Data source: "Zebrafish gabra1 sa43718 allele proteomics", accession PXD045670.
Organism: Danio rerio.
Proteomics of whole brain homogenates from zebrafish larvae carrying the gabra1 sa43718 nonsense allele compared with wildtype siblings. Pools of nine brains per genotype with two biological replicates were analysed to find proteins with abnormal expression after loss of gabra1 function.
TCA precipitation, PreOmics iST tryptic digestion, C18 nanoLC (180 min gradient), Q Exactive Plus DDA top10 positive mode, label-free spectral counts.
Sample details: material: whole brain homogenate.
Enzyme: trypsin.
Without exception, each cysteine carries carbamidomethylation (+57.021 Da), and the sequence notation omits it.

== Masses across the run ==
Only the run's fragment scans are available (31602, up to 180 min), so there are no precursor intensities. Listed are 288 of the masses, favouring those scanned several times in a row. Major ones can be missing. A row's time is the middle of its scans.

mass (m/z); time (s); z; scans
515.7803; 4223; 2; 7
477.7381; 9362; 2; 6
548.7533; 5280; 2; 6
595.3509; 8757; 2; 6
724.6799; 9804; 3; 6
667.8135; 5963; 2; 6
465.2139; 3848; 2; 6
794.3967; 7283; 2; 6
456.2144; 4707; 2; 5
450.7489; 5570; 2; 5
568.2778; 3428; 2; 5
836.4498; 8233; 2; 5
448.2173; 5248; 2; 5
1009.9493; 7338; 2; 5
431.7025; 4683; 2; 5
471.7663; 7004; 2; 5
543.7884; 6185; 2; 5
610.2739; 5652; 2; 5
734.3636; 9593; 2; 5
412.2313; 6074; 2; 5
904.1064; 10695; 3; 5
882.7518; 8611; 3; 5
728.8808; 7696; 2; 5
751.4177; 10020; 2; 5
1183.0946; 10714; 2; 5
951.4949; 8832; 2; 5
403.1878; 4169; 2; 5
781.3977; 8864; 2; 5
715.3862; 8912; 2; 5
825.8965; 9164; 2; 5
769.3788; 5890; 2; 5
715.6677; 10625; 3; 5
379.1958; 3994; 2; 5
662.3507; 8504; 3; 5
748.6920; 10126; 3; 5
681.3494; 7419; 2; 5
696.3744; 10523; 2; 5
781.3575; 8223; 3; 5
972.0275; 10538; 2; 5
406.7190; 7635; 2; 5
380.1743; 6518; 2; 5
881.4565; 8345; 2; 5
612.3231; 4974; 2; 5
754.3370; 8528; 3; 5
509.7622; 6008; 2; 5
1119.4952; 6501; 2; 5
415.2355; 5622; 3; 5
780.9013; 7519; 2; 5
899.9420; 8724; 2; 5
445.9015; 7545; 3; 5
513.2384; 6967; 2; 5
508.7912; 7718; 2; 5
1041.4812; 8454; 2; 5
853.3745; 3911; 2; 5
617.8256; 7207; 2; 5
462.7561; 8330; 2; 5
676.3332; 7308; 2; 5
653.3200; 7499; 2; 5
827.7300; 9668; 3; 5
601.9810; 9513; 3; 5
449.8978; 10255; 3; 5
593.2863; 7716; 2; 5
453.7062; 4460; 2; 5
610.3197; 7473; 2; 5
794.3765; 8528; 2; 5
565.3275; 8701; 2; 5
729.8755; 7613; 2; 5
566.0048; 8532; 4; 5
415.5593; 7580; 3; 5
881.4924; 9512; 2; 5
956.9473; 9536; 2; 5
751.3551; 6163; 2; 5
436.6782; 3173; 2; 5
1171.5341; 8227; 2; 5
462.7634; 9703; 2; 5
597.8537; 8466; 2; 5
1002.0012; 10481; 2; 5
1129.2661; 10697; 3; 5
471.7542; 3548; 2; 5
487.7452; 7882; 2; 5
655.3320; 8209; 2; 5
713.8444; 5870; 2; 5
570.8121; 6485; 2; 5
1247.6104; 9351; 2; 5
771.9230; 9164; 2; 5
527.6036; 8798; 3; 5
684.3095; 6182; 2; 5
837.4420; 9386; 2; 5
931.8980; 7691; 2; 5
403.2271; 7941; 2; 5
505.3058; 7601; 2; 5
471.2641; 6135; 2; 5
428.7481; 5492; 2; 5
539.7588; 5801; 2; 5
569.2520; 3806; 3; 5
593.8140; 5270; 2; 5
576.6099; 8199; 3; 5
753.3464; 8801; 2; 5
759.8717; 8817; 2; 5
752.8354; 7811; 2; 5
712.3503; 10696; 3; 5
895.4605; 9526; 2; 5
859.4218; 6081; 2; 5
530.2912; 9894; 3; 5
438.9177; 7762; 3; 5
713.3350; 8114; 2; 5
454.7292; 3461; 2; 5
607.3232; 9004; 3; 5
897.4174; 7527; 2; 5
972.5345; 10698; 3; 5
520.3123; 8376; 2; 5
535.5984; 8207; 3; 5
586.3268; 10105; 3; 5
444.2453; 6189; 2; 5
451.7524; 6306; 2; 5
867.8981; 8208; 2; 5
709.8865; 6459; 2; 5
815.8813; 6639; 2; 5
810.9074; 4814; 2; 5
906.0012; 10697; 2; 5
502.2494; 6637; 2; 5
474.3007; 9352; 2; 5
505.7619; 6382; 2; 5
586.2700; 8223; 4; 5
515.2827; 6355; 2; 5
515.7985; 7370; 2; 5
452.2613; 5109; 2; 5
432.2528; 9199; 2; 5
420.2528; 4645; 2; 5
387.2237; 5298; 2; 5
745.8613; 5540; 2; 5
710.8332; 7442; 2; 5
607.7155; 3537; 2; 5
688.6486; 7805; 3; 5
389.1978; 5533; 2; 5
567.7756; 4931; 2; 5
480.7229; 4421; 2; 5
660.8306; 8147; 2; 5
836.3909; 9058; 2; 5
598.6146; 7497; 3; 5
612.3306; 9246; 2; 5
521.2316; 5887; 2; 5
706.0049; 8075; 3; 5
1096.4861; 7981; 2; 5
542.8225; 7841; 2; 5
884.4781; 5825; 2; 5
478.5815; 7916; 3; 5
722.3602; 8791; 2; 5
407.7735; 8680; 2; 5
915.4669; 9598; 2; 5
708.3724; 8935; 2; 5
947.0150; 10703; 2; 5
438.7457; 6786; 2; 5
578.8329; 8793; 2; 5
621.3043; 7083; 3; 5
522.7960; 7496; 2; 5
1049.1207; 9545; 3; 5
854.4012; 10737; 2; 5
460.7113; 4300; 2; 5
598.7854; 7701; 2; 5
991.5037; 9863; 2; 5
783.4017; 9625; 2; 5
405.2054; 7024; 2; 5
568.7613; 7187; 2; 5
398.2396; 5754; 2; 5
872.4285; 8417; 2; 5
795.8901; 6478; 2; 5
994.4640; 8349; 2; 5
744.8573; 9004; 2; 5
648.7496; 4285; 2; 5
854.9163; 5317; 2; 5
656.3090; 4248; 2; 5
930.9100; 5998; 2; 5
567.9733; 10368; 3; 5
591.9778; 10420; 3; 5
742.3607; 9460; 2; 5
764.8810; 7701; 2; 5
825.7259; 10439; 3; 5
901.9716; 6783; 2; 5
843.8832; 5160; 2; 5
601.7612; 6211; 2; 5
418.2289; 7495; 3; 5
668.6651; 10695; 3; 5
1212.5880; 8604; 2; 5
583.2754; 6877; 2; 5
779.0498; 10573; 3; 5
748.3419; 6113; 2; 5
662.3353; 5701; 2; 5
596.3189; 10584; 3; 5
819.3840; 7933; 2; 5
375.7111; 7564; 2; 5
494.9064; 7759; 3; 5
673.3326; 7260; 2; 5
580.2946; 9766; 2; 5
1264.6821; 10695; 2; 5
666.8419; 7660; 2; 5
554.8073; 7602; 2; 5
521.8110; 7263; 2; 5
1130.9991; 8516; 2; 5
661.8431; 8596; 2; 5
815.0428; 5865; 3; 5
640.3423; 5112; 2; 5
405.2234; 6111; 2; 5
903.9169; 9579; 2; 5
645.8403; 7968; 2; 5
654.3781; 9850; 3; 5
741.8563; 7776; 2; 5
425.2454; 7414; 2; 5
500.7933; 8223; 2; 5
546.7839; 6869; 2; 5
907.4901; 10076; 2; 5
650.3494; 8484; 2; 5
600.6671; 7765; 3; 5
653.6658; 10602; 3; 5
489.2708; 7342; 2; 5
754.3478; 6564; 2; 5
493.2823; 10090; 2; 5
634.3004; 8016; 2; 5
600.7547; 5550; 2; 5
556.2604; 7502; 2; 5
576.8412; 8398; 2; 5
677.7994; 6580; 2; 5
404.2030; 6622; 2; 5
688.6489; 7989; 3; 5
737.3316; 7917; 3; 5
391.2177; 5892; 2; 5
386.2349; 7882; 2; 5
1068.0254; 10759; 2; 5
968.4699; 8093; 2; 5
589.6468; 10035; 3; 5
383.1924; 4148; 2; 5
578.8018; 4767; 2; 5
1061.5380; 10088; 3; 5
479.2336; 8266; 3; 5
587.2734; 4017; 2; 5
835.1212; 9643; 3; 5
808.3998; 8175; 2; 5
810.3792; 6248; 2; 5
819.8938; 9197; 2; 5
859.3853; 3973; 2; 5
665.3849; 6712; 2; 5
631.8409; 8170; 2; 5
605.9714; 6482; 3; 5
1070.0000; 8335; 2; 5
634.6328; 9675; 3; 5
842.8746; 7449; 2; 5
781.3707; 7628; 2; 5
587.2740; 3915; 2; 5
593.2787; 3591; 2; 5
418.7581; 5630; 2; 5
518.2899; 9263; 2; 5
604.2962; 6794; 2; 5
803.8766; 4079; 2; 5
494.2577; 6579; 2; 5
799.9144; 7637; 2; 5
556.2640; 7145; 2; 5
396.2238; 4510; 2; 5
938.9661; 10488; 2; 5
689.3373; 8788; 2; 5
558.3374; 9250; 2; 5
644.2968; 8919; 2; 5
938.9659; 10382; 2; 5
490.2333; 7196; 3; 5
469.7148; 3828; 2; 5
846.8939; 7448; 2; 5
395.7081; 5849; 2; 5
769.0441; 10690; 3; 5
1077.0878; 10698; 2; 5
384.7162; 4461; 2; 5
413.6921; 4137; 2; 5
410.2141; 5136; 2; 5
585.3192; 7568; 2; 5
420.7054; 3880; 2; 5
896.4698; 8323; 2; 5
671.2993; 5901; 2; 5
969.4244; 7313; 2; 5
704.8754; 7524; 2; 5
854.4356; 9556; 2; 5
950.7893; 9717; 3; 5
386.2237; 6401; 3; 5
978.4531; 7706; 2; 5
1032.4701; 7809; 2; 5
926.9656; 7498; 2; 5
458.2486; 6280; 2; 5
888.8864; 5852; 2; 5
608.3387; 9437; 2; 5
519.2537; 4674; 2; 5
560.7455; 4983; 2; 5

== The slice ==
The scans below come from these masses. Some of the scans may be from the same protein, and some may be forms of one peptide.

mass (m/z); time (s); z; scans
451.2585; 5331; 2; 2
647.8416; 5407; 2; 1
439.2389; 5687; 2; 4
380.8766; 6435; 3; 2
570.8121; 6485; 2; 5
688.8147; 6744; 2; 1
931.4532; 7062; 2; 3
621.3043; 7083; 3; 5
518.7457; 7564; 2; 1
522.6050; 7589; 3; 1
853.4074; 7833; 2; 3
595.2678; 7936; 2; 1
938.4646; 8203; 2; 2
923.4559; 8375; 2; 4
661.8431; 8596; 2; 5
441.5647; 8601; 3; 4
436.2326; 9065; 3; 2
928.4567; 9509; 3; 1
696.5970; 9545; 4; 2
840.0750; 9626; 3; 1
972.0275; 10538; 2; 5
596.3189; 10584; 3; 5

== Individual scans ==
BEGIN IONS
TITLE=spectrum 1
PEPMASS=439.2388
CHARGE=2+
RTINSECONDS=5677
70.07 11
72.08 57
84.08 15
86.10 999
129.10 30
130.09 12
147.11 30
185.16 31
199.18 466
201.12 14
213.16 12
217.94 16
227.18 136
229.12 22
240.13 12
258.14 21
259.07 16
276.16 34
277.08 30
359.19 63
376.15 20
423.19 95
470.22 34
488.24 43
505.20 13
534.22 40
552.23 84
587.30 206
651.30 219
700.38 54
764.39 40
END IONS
Assignment: LLVEM[Oxidation]EK (confidence 0.99)
Marked peaks: 72.08 = imm V; 84.08 = imm K-NH3; 86.10 = imm L/I; 129.10 = y_1-H2O; 130.09 = y_1-NH3; 147.11 = y_1; 185.16 = int. LV-CO; 199.18 = a_2; 201.12 = int. VE-CO; 213.16 = int. LV; 227.18 = b_2; 229.12 = int. VE; 258.14 = y_2-H2O; 259.07 = int. EM[Oxidation]-H2O; 276.16 = y_2; 277.08 = int. EM[Oxidation]; 359.19 = y_3-CH4SO; 376.15 = int. VEM[Oxidation]; 423.19 = y_3; 488.24 = y_4-CH4SO; 505.20 = int. VEM[Oxidation]E; 534.22 = y_4-H2O; 552.23 = y_4; 587.30 = y_5-CH4SO; 651.30 = y_5; 700.38 = y_6-CH4SO; 764.39 = y_6

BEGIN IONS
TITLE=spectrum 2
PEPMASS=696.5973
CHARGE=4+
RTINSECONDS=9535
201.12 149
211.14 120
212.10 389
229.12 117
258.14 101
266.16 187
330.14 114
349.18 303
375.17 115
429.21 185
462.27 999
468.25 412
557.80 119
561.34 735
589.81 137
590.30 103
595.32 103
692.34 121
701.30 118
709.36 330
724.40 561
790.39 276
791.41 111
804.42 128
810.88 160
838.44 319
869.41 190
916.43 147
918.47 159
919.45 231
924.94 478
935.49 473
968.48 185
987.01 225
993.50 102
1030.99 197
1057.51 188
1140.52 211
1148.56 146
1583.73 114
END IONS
Assignment: HKTDLNPDNLKGGDDLDPNYVLSSR (confidence 0.90)
Marked peaks: 201.12 = int. LS; 212.10 = int. NP; 229.12 = int. DL; 266.16 = b_2; 349.18 = y_3; 375.17 = int. PNY; 462.27 = y_4; 468.25 = y_8 2+; 561.34 = y_5; 595.32 = b_5; 692.34 = y_19 3+; 709.36 = b_6; 724.40 = y_6; 810.88 = b_15 2+; 838.44 = y_7; 916.43 = b_17-NH3 2+; 918.47 = y_8-NH3; 924.94 = b_17 2+; 935.49 = y_8

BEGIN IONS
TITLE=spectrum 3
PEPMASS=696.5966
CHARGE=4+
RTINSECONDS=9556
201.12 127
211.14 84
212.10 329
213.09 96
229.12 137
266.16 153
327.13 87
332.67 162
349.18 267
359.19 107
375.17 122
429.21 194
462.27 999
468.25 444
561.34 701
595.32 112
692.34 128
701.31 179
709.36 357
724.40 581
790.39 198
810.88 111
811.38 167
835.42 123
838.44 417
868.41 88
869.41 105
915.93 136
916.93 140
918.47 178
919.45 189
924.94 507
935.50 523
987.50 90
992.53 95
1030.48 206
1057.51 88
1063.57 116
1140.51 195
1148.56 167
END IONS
The same precursor as scan 2 and at about the same time. The peaks in common include scan 2's y_3, y_4, y_5, y_6, y_7, y_8, y_8 2+ and y_19 3+.
Assignment: HKTDLNPDNLKGGDDLDPNYVLSSR (confidence 0.90)
Marked peaks: 201.12 = int. LS; 212.10 = int. NP; 213.09 = int. PD; 229.12 = int. DL; 266.16 = b_2; 327.13 = int. NPD; 349.18 = y_3; 375.17 = int. PNY; 462.27 = y_4; 468.25 = y_8 2+; 561.34 = y_5; 595.32 = b_5; 692.34 = y_19 3+; 709.36 = b_6; 724.40 = y_6; 810.88 = b_15 2+; 811.38 = b_15 2+ 13C; 838.44 = y_7; 915.93 = b_17-H2O 2+; 918.47 = y_8-NH3; 924.94 = b_17 2+; 935.50 = y_8; 1030.48 = b_19 2+; 1148.56 = b_10

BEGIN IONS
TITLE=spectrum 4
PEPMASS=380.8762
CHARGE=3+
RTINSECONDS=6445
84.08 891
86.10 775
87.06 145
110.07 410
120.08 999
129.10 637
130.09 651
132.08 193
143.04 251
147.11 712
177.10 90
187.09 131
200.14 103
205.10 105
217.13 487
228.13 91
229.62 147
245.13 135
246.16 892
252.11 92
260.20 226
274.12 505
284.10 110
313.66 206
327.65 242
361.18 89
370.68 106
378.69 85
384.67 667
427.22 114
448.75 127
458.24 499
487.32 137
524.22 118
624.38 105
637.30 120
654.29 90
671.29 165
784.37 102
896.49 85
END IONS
Assignment: PFGNTHNLLK (confidence 0.99)
Marked peaks: 84.08 = imm K-NH3; 86.10 = imm L/I; 87.06 = imm N; 110.07 = imm H; 120.08 = imm F; 129.10 = y_1-H2O; 130.09 = y_1-NH3; 147.11 = y_1; 177.10 = int. FG-CO; 200.14 = int. NL-CO; 205.10 = int. FG; 217.13 = a_2; 228.13 = int. NL; 245.13 = b_2; 252.11 = int. HN; 260.20 = y_2; 327.65 = b_6 2+; 384.67 = b_7 2+; 448.75 = y_8 2+; 487.32 = y_4; 624.38 = y_5; 896.49 = y_8

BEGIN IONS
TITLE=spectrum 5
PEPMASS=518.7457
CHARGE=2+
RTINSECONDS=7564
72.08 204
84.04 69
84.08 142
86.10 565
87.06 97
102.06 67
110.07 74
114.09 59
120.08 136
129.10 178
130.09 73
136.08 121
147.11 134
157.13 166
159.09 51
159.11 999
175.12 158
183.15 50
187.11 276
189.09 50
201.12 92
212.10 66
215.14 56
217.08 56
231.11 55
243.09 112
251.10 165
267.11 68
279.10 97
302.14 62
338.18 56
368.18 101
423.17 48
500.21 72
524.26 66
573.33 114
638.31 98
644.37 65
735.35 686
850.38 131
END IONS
Assignment: SVDPNWYR (confidence 0.99)
Marked peaks: 72.08 = imm V; 87.06 = imm N; 136.08 = imm Y; 159.09 = imm W; 159.11 = a_2; 175.12 = y_1; 187.11 = b_2; 212.10 = int. PN; 302.14 = b_3; 338.18 = y_2; 368.18 = y_5 2+; 524.26 = y_3; 638.31 = y_4; 735.35 = y_5; 850.38 = y_6

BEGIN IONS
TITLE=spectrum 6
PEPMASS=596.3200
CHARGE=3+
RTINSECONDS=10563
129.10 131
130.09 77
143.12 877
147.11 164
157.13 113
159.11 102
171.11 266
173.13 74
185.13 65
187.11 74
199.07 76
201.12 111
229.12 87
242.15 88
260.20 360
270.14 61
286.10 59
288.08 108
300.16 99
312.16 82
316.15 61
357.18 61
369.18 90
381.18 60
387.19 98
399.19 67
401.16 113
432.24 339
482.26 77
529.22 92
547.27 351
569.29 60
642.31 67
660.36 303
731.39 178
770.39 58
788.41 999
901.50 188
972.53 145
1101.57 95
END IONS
Assignment: GIESLSVEALGALDGDLK (confidence 0.99)
Marked peaks: 129.10 = y_1-H2O; 130.09 = y_1-NH3; 143.12 = a_2; 147.11 = y_1; 157.13 = int. AL-CO; 159.11 = int. SV-CO; 171.11 = b_2; 173.13 = int. SL-CO; 185.13 = int. AL; 187.11 = int. SV; 201.12 = int. SL; 229.12 = int. VE; 242.15 = int. ALG; 260.20 = y_2; 288.08 = int. DGD; 300.16 = b_3; 316.15 = int. SVE; 357.18 = int. GALD; 369.18 = b_4-H2O; 387.19 = b_4; 401.16 = int. LDGD; 432.24 = y_4; 482.26 = b_5-H2O; 547.27 = y_5; 569.29 = b_6-H2O; 660.36 = y_6; 731.39 = y_7; 788.41 = y_8; 901.50 = y_9; 972.53 = y_10; 1101.57 = y_11

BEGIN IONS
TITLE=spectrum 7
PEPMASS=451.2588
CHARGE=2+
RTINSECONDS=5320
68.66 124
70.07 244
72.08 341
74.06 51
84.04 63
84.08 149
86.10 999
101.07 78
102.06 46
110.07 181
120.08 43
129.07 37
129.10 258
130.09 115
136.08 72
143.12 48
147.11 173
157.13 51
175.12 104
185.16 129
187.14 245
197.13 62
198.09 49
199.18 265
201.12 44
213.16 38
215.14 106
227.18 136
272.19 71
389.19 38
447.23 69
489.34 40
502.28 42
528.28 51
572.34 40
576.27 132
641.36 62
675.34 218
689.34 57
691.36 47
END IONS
Assignment: ILVEGQSR (confidence 0.75)
Marked peaks: 72.08 = imm V; 84.04 = imm E-H2O; 86.10 = imm L/I; 101.07 = imm Q; 102.06 = imm E; 175.12 = y_1; 185.16 = int. LV-CO; 199.18 = a_2; 213.16 = int. LV; 227.18 = b_2; 447.23 = y_4; 576.27 = y_5; 675.34 = y_6

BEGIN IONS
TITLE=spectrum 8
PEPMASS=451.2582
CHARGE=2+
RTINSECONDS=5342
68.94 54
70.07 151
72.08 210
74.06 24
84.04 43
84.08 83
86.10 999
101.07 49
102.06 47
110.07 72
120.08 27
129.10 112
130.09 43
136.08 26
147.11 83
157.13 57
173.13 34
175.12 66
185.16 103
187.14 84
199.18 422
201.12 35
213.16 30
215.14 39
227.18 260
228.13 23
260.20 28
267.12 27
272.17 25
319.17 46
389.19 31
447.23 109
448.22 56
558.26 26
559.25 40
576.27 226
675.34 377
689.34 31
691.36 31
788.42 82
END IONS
Assignment: ILVQEGSR (confidence 0.95)
Marked peaks: 72.08 = imm V; 84.04 = imm E-H2O; 86.10 = imm L/I; 101.07 = imm Q; 102.06 = imm E; 175.12 = y_1; 185.16 = int. LV-CO; 199.18 = a_2; 213.16 = int. LV; 227.18 = b_2; 228.13 = int. VQ; 319.17 = y_3; 448.22 = y_4; 558.26 = y_5-H2O; 559.25 = y_5-NH3; 576.27 = y_5; 675.34 = y_6; 788.42 = y_7

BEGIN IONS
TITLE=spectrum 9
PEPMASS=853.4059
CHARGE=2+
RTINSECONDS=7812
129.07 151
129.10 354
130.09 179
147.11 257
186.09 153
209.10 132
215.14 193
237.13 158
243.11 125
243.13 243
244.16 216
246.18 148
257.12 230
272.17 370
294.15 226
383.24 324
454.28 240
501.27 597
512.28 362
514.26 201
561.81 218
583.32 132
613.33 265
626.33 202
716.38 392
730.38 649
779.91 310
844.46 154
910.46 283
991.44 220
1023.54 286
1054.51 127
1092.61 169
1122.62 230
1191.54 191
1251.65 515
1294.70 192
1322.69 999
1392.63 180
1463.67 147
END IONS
Assignment: LESGQSIDDLM[Oxidation]PEQK (confidence 0.90)
Marked peaks: 129.10 = y_1-H2O; 130.09 = y_1-NH3; 147.11 = y_1; 215.14 = a_2; 243.13 = b_2; 501.27 = y_4; 991.44 = y_8; 1191.54 = y_10; 1463.67 = y_13
Probably co-isolated: VREEVPAELVEAHVK [z=2] - 246.18 = y_2; 383.24 = y_3; 454.28 = y_4; 514.26 = b_4; 583.32 = y_5; 613.33 = b_5; 910.46 = b_8; 1023.54 = b_9; 1122.62 = b_10; 1251.65 = b_11; 1322.69 = b_12

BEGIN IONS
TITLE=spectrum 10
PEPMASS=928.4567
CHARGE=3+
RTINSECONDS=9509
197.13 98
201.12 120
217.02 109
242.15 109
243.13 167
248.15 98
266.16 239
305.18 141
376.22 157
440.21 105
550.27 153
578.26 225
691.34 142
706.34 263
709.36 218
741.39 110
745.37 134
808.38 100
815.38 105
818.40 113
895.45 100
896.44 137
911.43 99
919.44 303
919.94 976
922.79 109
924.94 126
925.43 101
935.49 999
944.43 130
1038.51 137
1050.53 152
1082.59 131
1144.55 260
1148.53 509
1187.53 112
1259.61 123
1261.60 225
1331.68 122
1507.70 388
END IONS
The same neutral mass as scan 3, in a different charge state. The peaks in common include that scan's b_2, b_6, b_17 2+ and y_8.
Assignment: HKTDLNPDNLKGGDDLDPNYVLSSR (confidence 0.90)
Marked peaks: 248.15 = b_2-H2O; 266.16 = b_2; 440.21 = int. DLNP; 709.36 = b_6; 818.40 = y_15 2+; 922.79 = parent-NH3 3+; 924.94 = b_17 2+; 935.49 = y_8; 1050.53 = y_9; 1259.61 = y_23 2+; 1261.60 = b_23 2+; 1507.70 = y_14

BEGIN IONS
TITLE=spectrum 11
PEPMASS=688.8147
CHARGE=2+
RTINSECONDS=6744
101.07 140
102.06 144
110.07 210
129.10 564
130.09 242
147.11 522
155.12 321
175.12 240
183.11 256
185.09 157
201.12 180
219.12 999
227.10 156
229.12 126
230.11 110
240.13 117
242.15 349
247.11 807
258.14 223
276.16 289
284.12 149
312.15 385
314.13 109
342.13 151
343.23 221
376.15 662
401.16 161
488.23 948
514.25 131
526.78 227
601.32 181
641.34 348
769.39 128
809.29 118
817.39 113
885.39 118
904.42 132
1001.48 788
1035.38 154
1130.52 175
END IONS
Assignment: M[Oxidation]VEPSSELPDEK (confidence 0.99)
Marked peaks: 102.06 = imm E; 129.10 = y_1-H2O; 130.09 = y_1-NH3; 147.11 = y_1; 183.11 = b_2-CH4SO; 185.09 = int. PS; 201.12 = int. VE-CO; 219.12 = a_2; 227.10 = int. EP; 229.12 = int. VE; 247.11 = b_2; 258.14 = y_2-H2O; 276.16 = y_2; 312.15 = b_3-CH4SO; 314.13 = int. EPS; 342.13 = int. PDE; 376.15 = b_3; 401.16 = int. EPSS; 488.23 = y_4; 514.25 = int. PSSEL; 601.32 = y_5; 817.39 = y_7; 904.42 = y_8; 1001.48 = y_9; 1130.52 = y_10

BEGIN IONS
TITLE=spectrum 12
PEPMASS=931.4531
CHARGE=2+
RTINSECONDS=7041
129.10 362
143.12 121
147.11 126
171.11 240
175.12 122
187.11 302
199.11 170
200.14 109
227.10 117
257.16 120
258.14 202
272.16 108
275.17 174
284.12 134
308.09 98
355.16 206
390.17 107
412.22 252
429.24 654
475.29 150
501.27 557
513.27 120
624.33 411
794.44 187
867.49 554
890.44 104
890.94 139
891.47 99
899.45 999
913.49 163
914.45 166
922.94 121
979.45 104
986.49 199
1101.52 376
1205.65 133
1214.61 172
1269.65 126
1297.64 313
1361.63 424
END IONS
Assignment: RLESGQSIDDLM[Oxidation]PEQK (confidence 0.90)
Marked peaks: 129.10 = y_1-H2O; 147.11 = y_1; 257.16 = y_2-H2O; 258.14 = y_2-NH3; 275.17 = y_2; 355.16 = int. PEQ; 501.27 = y_4; 899.45 = parent-CH4SO 2+; 922.94 = parent-NH3 2+; 986.49 = b_9; 1101.52 = b_10; 1214.61 = b_11; 1297.64 = b_12-CH4SO; 1361.63 = b_12

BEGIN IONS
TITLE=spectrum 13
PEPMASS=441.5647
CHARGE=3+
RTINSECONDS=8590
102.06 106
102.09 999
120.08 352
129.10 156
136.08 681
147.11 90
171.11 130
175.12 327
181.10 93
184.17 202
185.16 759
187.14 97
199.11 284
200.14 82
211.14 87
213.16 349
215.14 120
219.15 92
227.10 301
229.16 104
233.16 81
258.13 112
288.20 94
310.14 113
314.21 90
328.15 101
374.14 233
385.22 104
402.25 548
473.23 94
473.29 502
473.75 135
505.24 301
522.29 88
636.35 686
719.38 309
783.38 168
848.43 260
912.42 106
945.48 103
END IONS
Assignment: VLTPEM[Oxidation]YANLR (confidence 0.99)
Marked peaks: 102.06 = imm E; 136.08 = imm Y; 171.11 = int. TP-CO; 175.12 = y_1; 181.10 = int. TP-H2O; 185.16 = a_2; 187.14 = int. LT-CO; 199.11 = int. TP; 213.16 = b_2; 215.14 = int. LT; 227.10 = int. PE; 288.20 = y_2; 310.14 = int. TPE-H2O; 314.21 = b_3; 328.15 = int. TPE; 374.14 = int. PEM[Oxidation]; 385.22 = y_3-NH3; 402.25 = y_3; 505.24 = y_8 2+; 522.29 = b_5-H2O; 636.35 = y_5; 719.38 = y_6-CH4SO; 783.38 = y_6; 848.43 = y_7-CH4SO; 912.42 = y_7; 945.48 = y_8-CH4SO

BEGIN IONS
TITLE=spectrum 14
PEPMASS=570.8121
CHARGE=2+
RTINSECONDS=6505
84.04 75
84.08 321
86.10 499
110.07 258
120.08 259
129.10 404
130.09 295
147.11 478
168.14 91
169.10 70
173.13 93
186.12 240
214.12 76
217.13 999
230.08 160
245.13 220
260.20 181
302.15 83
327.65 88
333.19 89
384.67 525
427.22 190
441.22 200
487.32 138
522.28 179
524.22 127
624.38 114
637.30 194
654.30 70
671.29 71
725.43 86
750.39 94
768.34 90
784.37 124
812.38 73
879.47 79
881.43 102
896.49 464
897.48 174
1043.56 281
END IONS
The same neutral mass as scan 4, in a different charge state. Shared peaks include that scan's b_2, b_6 2+, b_7 2+, y_1, y_2, y_4, y_5 and y_8.
Assignment: PFGNTHNLLK (confidence 0.99)
Marked peaks: 84.08 = imm K-NH3; 86.10 = imm L/I; 110.07 = imm H; 120.08 = imm F; 129.10 = y_1-H2O; 130.09 = y_1-NH3; 147.11 = y_1; 217.13 = a_2; 245.13 = b_2; 260.20 = y_2; 302.15 = b_3; 327.65 = b_6 2+; 384.67 = b_7 2+; 441.22 = b_8 2+; 487.32 = y_4; 522.28 = y_9 2+; 624.38 = y_5; 654.30 = b_6; 725.43 = y_6; 768.34 = b_7; 879.47 = y_8-NH3; 881.43 = b_8; 896.49 = y_8; 1043.56 = y_9

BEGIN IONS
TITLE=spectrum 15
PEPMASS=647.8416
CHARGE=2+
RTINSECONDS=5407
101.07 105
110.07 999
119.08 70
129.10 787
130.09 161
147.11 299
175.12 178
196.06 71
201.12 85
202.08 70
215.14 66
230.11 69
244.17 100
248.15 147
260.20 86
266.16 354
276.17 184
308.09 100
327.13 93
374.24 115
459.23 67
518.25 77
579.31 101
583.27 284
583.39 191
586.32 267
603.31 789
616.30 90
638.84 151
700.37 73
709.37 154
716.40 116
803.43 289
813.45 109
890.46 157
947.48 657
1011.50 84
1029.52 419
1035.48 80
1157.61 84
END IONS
Assignment: HKTDLNPDNLK (confidence 0.99)
Marked peaks: 110.07 = imm H; 129.10 = y_1-H2O; 130.09 = y_1-NH3; 147.11 = y_1; 248.15 = b_2-H2O; 260.20 = y_2; 266.16 = b_2; 327.13 = int. NPD; 374.24 = y_3; 518.25 = b_9 2+; 579.31 = y_10 2+; 586.32 = y_5; 638.84 = parent-H2O 2+; 700.37 = y_6; 709.37 = b_6; 813.45 = y_7; 1011.50 = y_9-H2O; 1029.52 = y_9; 1035.48 = b_9; 1157.61 = y_10
Probably co-isolated: NSM[Oxidation]GSSLPTETR [z=2] - 175.12 = y_1; 202.08 = b_2; 276.17 = y_2; 603.31 = y_5; 716.40 = y_6; 803.43 = y_7; 890.46 = y_8; 947.48 = y_9

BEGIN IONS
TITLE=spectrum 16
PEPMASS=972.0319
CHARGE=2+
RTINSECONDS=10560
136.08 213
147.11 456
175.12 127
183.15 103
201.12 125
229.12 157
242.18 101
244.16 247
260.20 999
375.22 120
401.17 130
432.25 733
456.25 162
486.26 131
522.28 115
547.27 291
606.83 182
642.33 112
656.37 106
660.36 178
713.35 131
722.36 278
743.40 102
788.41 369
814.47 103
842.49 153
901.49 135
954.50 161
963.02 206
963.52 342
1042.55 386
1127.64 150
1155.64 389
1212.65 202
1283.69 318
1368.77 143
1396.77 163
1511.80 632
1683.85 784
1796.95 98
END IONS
Against scan 6, the neutral mass is about 156.11 Da heavier. The peaks in common include scan 6's y_1, y_2, y_4, y_5, y_6, y_8 and y_9. Moved by the same mass: scan 6's b_3 to 456.25 (b_4 here).
Assignment: RGIESLSVEALGALDGDLK (confidence 0.90)
Marked peaks: 147.11 = y_1; 201.12 = int. SL; 229.12 = int. VE; 242.18 = y_2-H2O; 260.20 = y_2; 375.22 = y_3; 401.17 = int. LDGD; 432.25 = y_4; 456.25 = b_4; 486.26 = b_9 2+; 547.27 = y_5; 606.83 = b_12 2+; 656.37 = b_6; 660.36 = y_6; 743.40 = b_7; 788.41 = y_8; 901.49 = y_9; 963.02 = parent-H2O 2+; 963.52 = parent-NH3 2+; 1042.55 = b_10; 1127.64 = a_11; 1155.64 = b_11; 1212.65 = b_12; 1283.69 = b_13; 1368.77 = a_14; 1396.77 = b_14; 1511.80 = b_15; 1683.85 = b_17; 1796.95 = b_18

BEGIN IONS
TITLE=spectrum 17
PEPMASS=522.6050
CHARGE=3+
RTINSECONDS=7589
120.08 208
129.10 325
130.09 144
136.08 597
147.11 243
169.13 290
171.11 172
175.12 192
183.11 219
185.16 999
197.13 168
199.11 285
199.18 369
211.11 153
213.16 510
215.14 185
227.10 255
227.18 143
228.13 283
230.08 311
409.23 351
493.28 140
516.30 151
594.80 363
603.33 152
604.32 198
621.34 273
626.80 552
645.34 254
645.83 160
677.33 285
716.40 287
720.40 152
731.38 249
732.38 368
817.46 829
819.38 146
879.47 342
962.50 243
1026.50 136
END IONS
Compared with scan 13, the neutral mass is about 243.12 Da heavier. Shared peaks include that scan's b_2. Moved by the same mass, divided by the ion's charge: that scan's y_5 to 879.47 (y_7 here), y_6 to 1026.50 (y_8 here), y_8 2+ to 626.80 (y_10 2+ here).
Assignment: VLTPEM[Oxidation]YANLRDK (confidence 0.99)
Marked peaks: 129.10 = y_1-H2O; 130.09 = y_1-NH3; 136.08 = imm Y; 147.11 = y_1; 185.16 = a_2; 213.16 = b_2; 594.80 = y_10-CH4SO 2+; 626.80 = y_10 2+; 677.33 = y_11 2+; 716.40 = y_6; 879.47 = y_7; 962.50 = y_8-CH4SO; 1026.50 = y_8

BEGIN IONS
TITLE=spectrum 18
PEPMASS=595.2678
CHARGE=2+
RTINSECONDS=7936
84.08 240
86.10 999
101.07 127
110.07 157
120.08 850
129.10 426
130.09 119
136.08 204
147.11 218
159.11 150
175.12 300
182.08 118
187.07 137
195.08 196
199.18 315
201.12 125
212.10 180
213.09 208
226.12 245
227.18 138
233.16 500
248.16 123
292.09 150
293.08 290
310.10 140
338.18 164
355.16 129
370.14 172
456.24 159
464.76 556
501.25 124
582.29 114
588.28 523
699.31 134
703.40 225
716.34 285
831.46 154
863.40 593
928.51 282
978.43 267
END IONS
Assignment: NPDFQSYYR (confidence 0.99)
Marked peaks: 101.07 = imm Q; 120.08 = imm F; 136.08 = imm Y; 175.12 = y_1; 195.08 = b_2-NH3; 212.10 = b_2; 310.10 = b_3-NH3; 338.18 = y_2; 501.25 = y_3; 588.28 = y_4; 699.31 = y_5-NH3; 716.34 = y_5; 863.40 = y_6; 978.43 = y_7

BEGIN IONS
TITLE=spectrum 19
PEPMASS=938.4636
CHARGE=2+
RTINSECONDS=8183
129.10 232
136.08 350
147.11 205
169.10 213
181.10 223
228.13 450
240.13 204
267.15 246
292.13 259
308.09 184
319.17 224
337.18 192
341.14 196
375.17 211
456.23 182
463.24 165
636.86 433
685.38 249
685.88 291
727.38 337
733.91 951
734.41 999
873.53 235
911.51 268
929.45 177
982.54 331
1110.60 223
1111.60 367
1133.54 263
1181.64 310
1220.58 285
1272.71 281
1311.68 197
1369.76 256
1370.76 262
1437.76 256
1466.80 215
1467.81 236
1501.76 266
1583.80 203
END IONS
Assignment: VQM[Oxidation]PALSPTM[Oxidation]EEGNIVK (confidence 0.90)
Marked peaks: 129.10 = y_1-H2O; 147.11 = y_1; 228.13 = b_2; 375.17 = b_3; 929.45 = parent-H2O 2+; 1133.54 = y_10; 1220.58 = y_11; 1437.76 = y_14-CH4SO; 1501.76 = y_14
Probably co-isolated: YQSNAEAQAAISALHGSR [z=2] - 292.13 = b_2; 319.17 = y_3; 456.23 = y_4; 727.38 = y_7; 911.51 = y_9; 982.54 = y_10; 1110.60 = y_11; 1181.64 = y_12

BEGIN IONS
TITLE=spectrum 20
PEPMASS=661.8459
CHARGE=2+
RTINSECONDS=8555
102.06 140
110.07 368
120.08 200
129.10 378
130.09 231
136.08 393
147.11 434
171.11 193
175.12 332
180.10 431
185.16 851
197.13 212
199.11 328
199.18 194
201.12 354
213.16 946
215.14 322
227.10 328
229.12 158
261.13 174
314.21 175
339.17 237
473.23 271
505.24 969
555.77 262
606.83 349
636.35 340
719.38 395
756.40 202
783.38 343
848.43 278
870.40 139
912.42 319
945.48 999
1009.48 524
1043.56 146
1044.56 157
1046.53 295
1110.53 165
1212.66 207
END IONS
The same neutral mass as scan 13, at another charge. Recurring here: that scan's b_2, b_3, y_1, y_5, y_6, y_7 and y_8 2+.
Assignment: VLTPEM[Oxidation]YANLR (confidence 0.99)
Marked peaks: 102.06 = imm E; 136.08 = imm Y; 171.11 = int. TP-CO; 175.12 = y_1; 185.16 = a_2; 197.13 = int. LT-H2O; 199.11 = int. TP; 213.16 = b_2; 215.14 = int. LT; 227.10 = int. PE; 314.21 = b_3; 505.24 = y_8 2+; 555.77 = y_9 2+; 636.35 = y_5; 719.38 = y_6-CH4SO; 783.38 = y_6; 848.43 = y_7-CH4SO; 912.42 = y_7; 945.48 = y_8-CH4SO; 1009.48 = y_8; 1046.53 = y_9-CH4SO; 1110.53 = y_9

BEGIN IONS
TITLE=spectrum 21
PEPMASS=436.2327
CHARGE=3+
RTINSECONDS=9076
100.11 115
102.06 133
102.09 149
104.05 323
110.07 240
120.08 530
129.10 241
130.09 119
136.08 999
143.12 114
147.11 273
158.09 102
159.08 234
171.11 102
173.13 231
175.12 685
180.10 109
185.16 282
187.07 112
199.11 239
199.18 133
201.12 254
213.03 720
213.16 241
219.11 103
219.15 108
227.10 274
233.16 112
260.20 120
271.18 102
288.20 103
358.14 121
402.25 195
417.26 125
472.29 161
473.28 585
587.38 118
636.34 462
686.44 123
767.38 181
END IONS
Compared with scan 13, the neutral mass is about 16.00 Da lighter. Recurring here: that scan's b_2, y_1, y_2, y_3 and y_5. Shifted by that mass: scan 13's y_6 to 767.38.
Assignment: VLTPEMYANLR (confidence 0.99)
Marked peaks: 102.06 = imm E; 104.05 = imm M; 136.08 = imm Y; 158.09 = y_1-NH3; 171.11 = int. TP-CO; 175.12 = y_1; 185.16 = a_2; 199.11 = int. TP; 213.16 = b_2; 227.10 = int. PE; 271.18 = y_2-NH3; 288.20 = y_2; 358.14 = int. PEM; 402.25 = y_3; 473.28 = y_4; 636.34 = y_5; 767.38 = y_6

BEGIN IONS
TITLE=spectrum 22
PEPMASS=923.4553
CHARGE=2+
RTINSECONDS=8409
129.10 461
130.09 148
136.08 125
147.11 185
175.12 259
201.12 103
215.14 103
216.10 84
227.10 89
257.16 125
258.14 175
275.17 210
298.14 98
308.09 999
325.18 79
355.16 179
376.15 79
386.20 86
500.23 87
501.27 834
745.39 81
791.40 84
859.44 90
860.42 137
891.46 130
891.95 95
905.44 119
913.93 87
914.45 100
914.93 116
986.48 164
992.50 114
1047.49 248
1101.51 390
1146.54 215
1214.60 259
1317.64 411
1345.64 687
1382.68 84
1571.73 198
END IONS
Relative to scan 12, the neutral mass is about 16.00 Da lighter. Recurring here: scan 12's b_9, b_10, b_11, y_1, y_2 and y_4. Moved by the same mass: scan 12's b_12 to 1345.64.
Assignment: RLESGQSIDDLMPEQK (confidence 0.90)
Marked peaks: 129.10 = y_1-H2O; 130.09 = y_1-NH3; 147.11 = y_1; 201.12 = int. SI; 216.10 = int. QS; 227.10 = int. PE; 257.16 = y_2-H2O; 258.14 = y_2-NH3; 275.17 = y_2; 355.16 = int. PEQ; 386.20 = y_3-H2O; 501.27 = y_4; 745.39 = y_6; 860.42 = y_7; 914.45 = parent-H2O 2+; 986.48 = b_9; 1101.51 = b_10; 1214.60 = b_11; 1317.64 = a_12; 1345.64 = b_12; 1571.73 = b_14

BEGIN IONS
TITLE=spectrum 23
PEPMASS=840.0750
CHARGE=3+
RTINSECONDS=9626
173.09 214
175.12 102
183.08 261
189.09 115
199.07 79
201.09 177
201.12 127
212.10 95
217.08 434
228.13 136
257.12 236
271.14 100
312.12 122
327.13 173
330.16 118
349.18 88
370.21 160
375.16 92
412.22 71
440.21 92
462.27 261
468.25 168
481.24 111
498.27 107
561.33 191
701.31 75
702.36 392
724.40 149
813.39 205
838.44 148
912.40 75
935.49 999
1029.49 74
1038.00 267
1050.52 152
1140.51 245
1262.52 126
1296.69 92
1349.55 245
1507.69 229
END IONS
Relative to scan 10, the neutral mass is about 265.15 Da lighter. The peaks in common include scan 10's y_8, y_9 and y_14.
Assignment: TDLNPDNLKGGDDLDPNYVLSSR (confidence 0.99)
Marked peaks: 175.12 = y_1; 189.09 = a_2; 199.07 = b_2-H2O; 201.12 = int. LS; 212.10 = int. NP; 217.08 = b_2; 228.13 = int. LN; 327.13 = int. NPD; 330.16 = b_3; 349.18 = y_3; 375.16 = int. PNY; 440.21 = int. DLNP; 462.27 = y_4; 468.25 = y_8 2+; 561.33 = y_5; 724.40 = y_6; 838.44 = y_7; 935.49 = y_8; 1029.49 = y_19-NH3 2+; 1038.00 = y_19 2+; 1050.52 = y_9; 1507.69 = y_14

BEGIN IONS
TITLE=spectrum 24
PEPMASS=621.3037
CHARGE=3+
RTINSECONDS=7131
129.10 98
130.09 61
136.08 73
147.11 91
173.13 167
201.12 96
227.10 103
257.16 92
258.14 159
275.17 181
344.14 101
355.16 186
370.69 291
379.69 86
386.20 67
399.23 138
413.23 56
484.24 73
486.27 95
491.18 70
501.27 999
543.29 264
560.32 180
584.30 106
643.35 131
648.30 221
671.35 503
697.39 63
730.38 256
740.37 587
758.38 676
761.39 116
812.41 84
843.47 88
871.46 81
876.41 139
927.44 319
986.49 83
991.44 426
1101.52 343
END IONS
Same neutral mass as scan 12, at another charge, but 2 min later. Shared peaks include that scan's b_9, b_10, y_1, y_2 and y_4.
Assignment: RLESGQSIDDLM[Oxidation]PEQK (confidence 0.99)
Marked peaks: 129.10 = y_1-H2O; 130.09 = y_1-NH3; 147.11 = y_1; 173.13 = int. SI-CO; 201.12 = int. SI; 227.10 = int. PE; 257.16 = y_2-H2O; 258.14 = y_2-NH3; 275.17 = y_2; 344.14 = int. IDD; 355.16 = int. PEQ; 370.69 = b_7-H2O 2+; 379.69 = b_7 2+; 386.20 = y_3-H2O; 399.23 = b_3; 484.24 = y_4-NH3; 486.27 = b_4; 491.18 = int. DDLM[Oxidation]; 501.27 = y_4; 543.29 = b_5; 584.30 = y_5-CH4SO; 643.35 = a_6; 648.30 = y_5; 671.35 = b_6; 697.39 = y_6-CH4SO; 730.38 = a_7; 740.37 = b_7-H2O; 758.38 = b_7; 761.39 = y_6; 812.41 = y_7-CH4SO; 843.47 = a_8; 871.46 = b_8; 876.41 = y_7; 927.44 = y_8-CH4SO; 986.49 = b_9; 991.44 = y_8; 1101.52 = b_10

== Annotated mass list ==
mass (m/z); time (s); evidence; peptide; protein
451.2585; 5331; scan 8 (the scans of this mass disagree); ILVQEGSR; pdhx
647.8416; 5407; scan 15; HKTDLNPDNLK; ckbb
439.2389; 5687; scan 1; LLVEM[Oxidation]EK; ckbb
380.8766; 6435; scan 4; PFGNTHNLLK; ckbb
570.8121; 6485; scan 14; PFGNTHNLLK; ckbb
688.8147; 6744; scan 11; M[Oxidation]VEPSSELPDEK; and3
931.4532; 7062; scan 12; RLESGQSIDDLM[Oxidation]PEQK; ckbb
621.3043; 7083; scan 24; RLESGQSIDDLM[Oxidation]PEQK; ckbb
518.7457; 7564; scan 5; SVDPNWYR; and3
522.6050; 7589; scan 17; VLTPEM[Oxidation]YANLRDK; ckbb
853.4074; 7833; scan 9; LESGQSIDDLM[Oxidation]PEQK; ckbb
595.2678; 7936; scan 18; NPDFQSYYR; and3
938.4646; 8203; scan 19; VQM[Oxidation]PALSPTM[Oxidation]EEGNIVK; pdhx
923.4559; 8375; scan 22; RLESGQSIDDLMPEQK; ckbb
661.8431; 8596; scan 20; VLTPEM[Oxidation]YANLR; ckbb
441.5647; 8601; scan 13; VLTPEM[Oxidation]YANLR; ckbb
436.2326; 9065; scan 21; VLTPEMYANLR; ckbb
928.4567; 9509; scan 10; HKTDLNPDNLKGGDDLDPNYVLSSR; ckbb
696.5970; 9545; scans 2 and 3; HKTDLNPDNLKGGDDLDPNYVLSSR; ckbb
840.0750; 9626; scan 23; TDLNPDNLKGGDDLDPNYVLSSR; ckbb
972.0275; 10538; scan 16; RGIESLSVEALGALDGDLK; ckbb
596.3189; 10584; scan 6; GIESLSVEALGALDGDLK; ckbb

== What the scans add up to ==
- Scans 1, 2, 3, 4, 6, 9, 10, 12, 13, 14, 15, 16, 17, 20, 21, 22, 23 and 24: 11 peptides of creatine kinase (ckbb, Q8AY63). These scans cover residues 2-11, 33-45, 106-130, 152-170 and 359-381 of its 381 residues.
- Scans 5, 11 and 18: 3 peptides of Actinodin3 (and3, Q7SZZ6). These scans cover residues 64-71, 73-81 and 251-262 of its 295 residues.
- Scans 8 and 19: 2 peptides of Dihydrolipoamide acetyltransferase component of pyruvate dehydrogenase complex (pdhx, F1R0J8). These scans cover residues 65-81 and 119-126 of its 496 residues.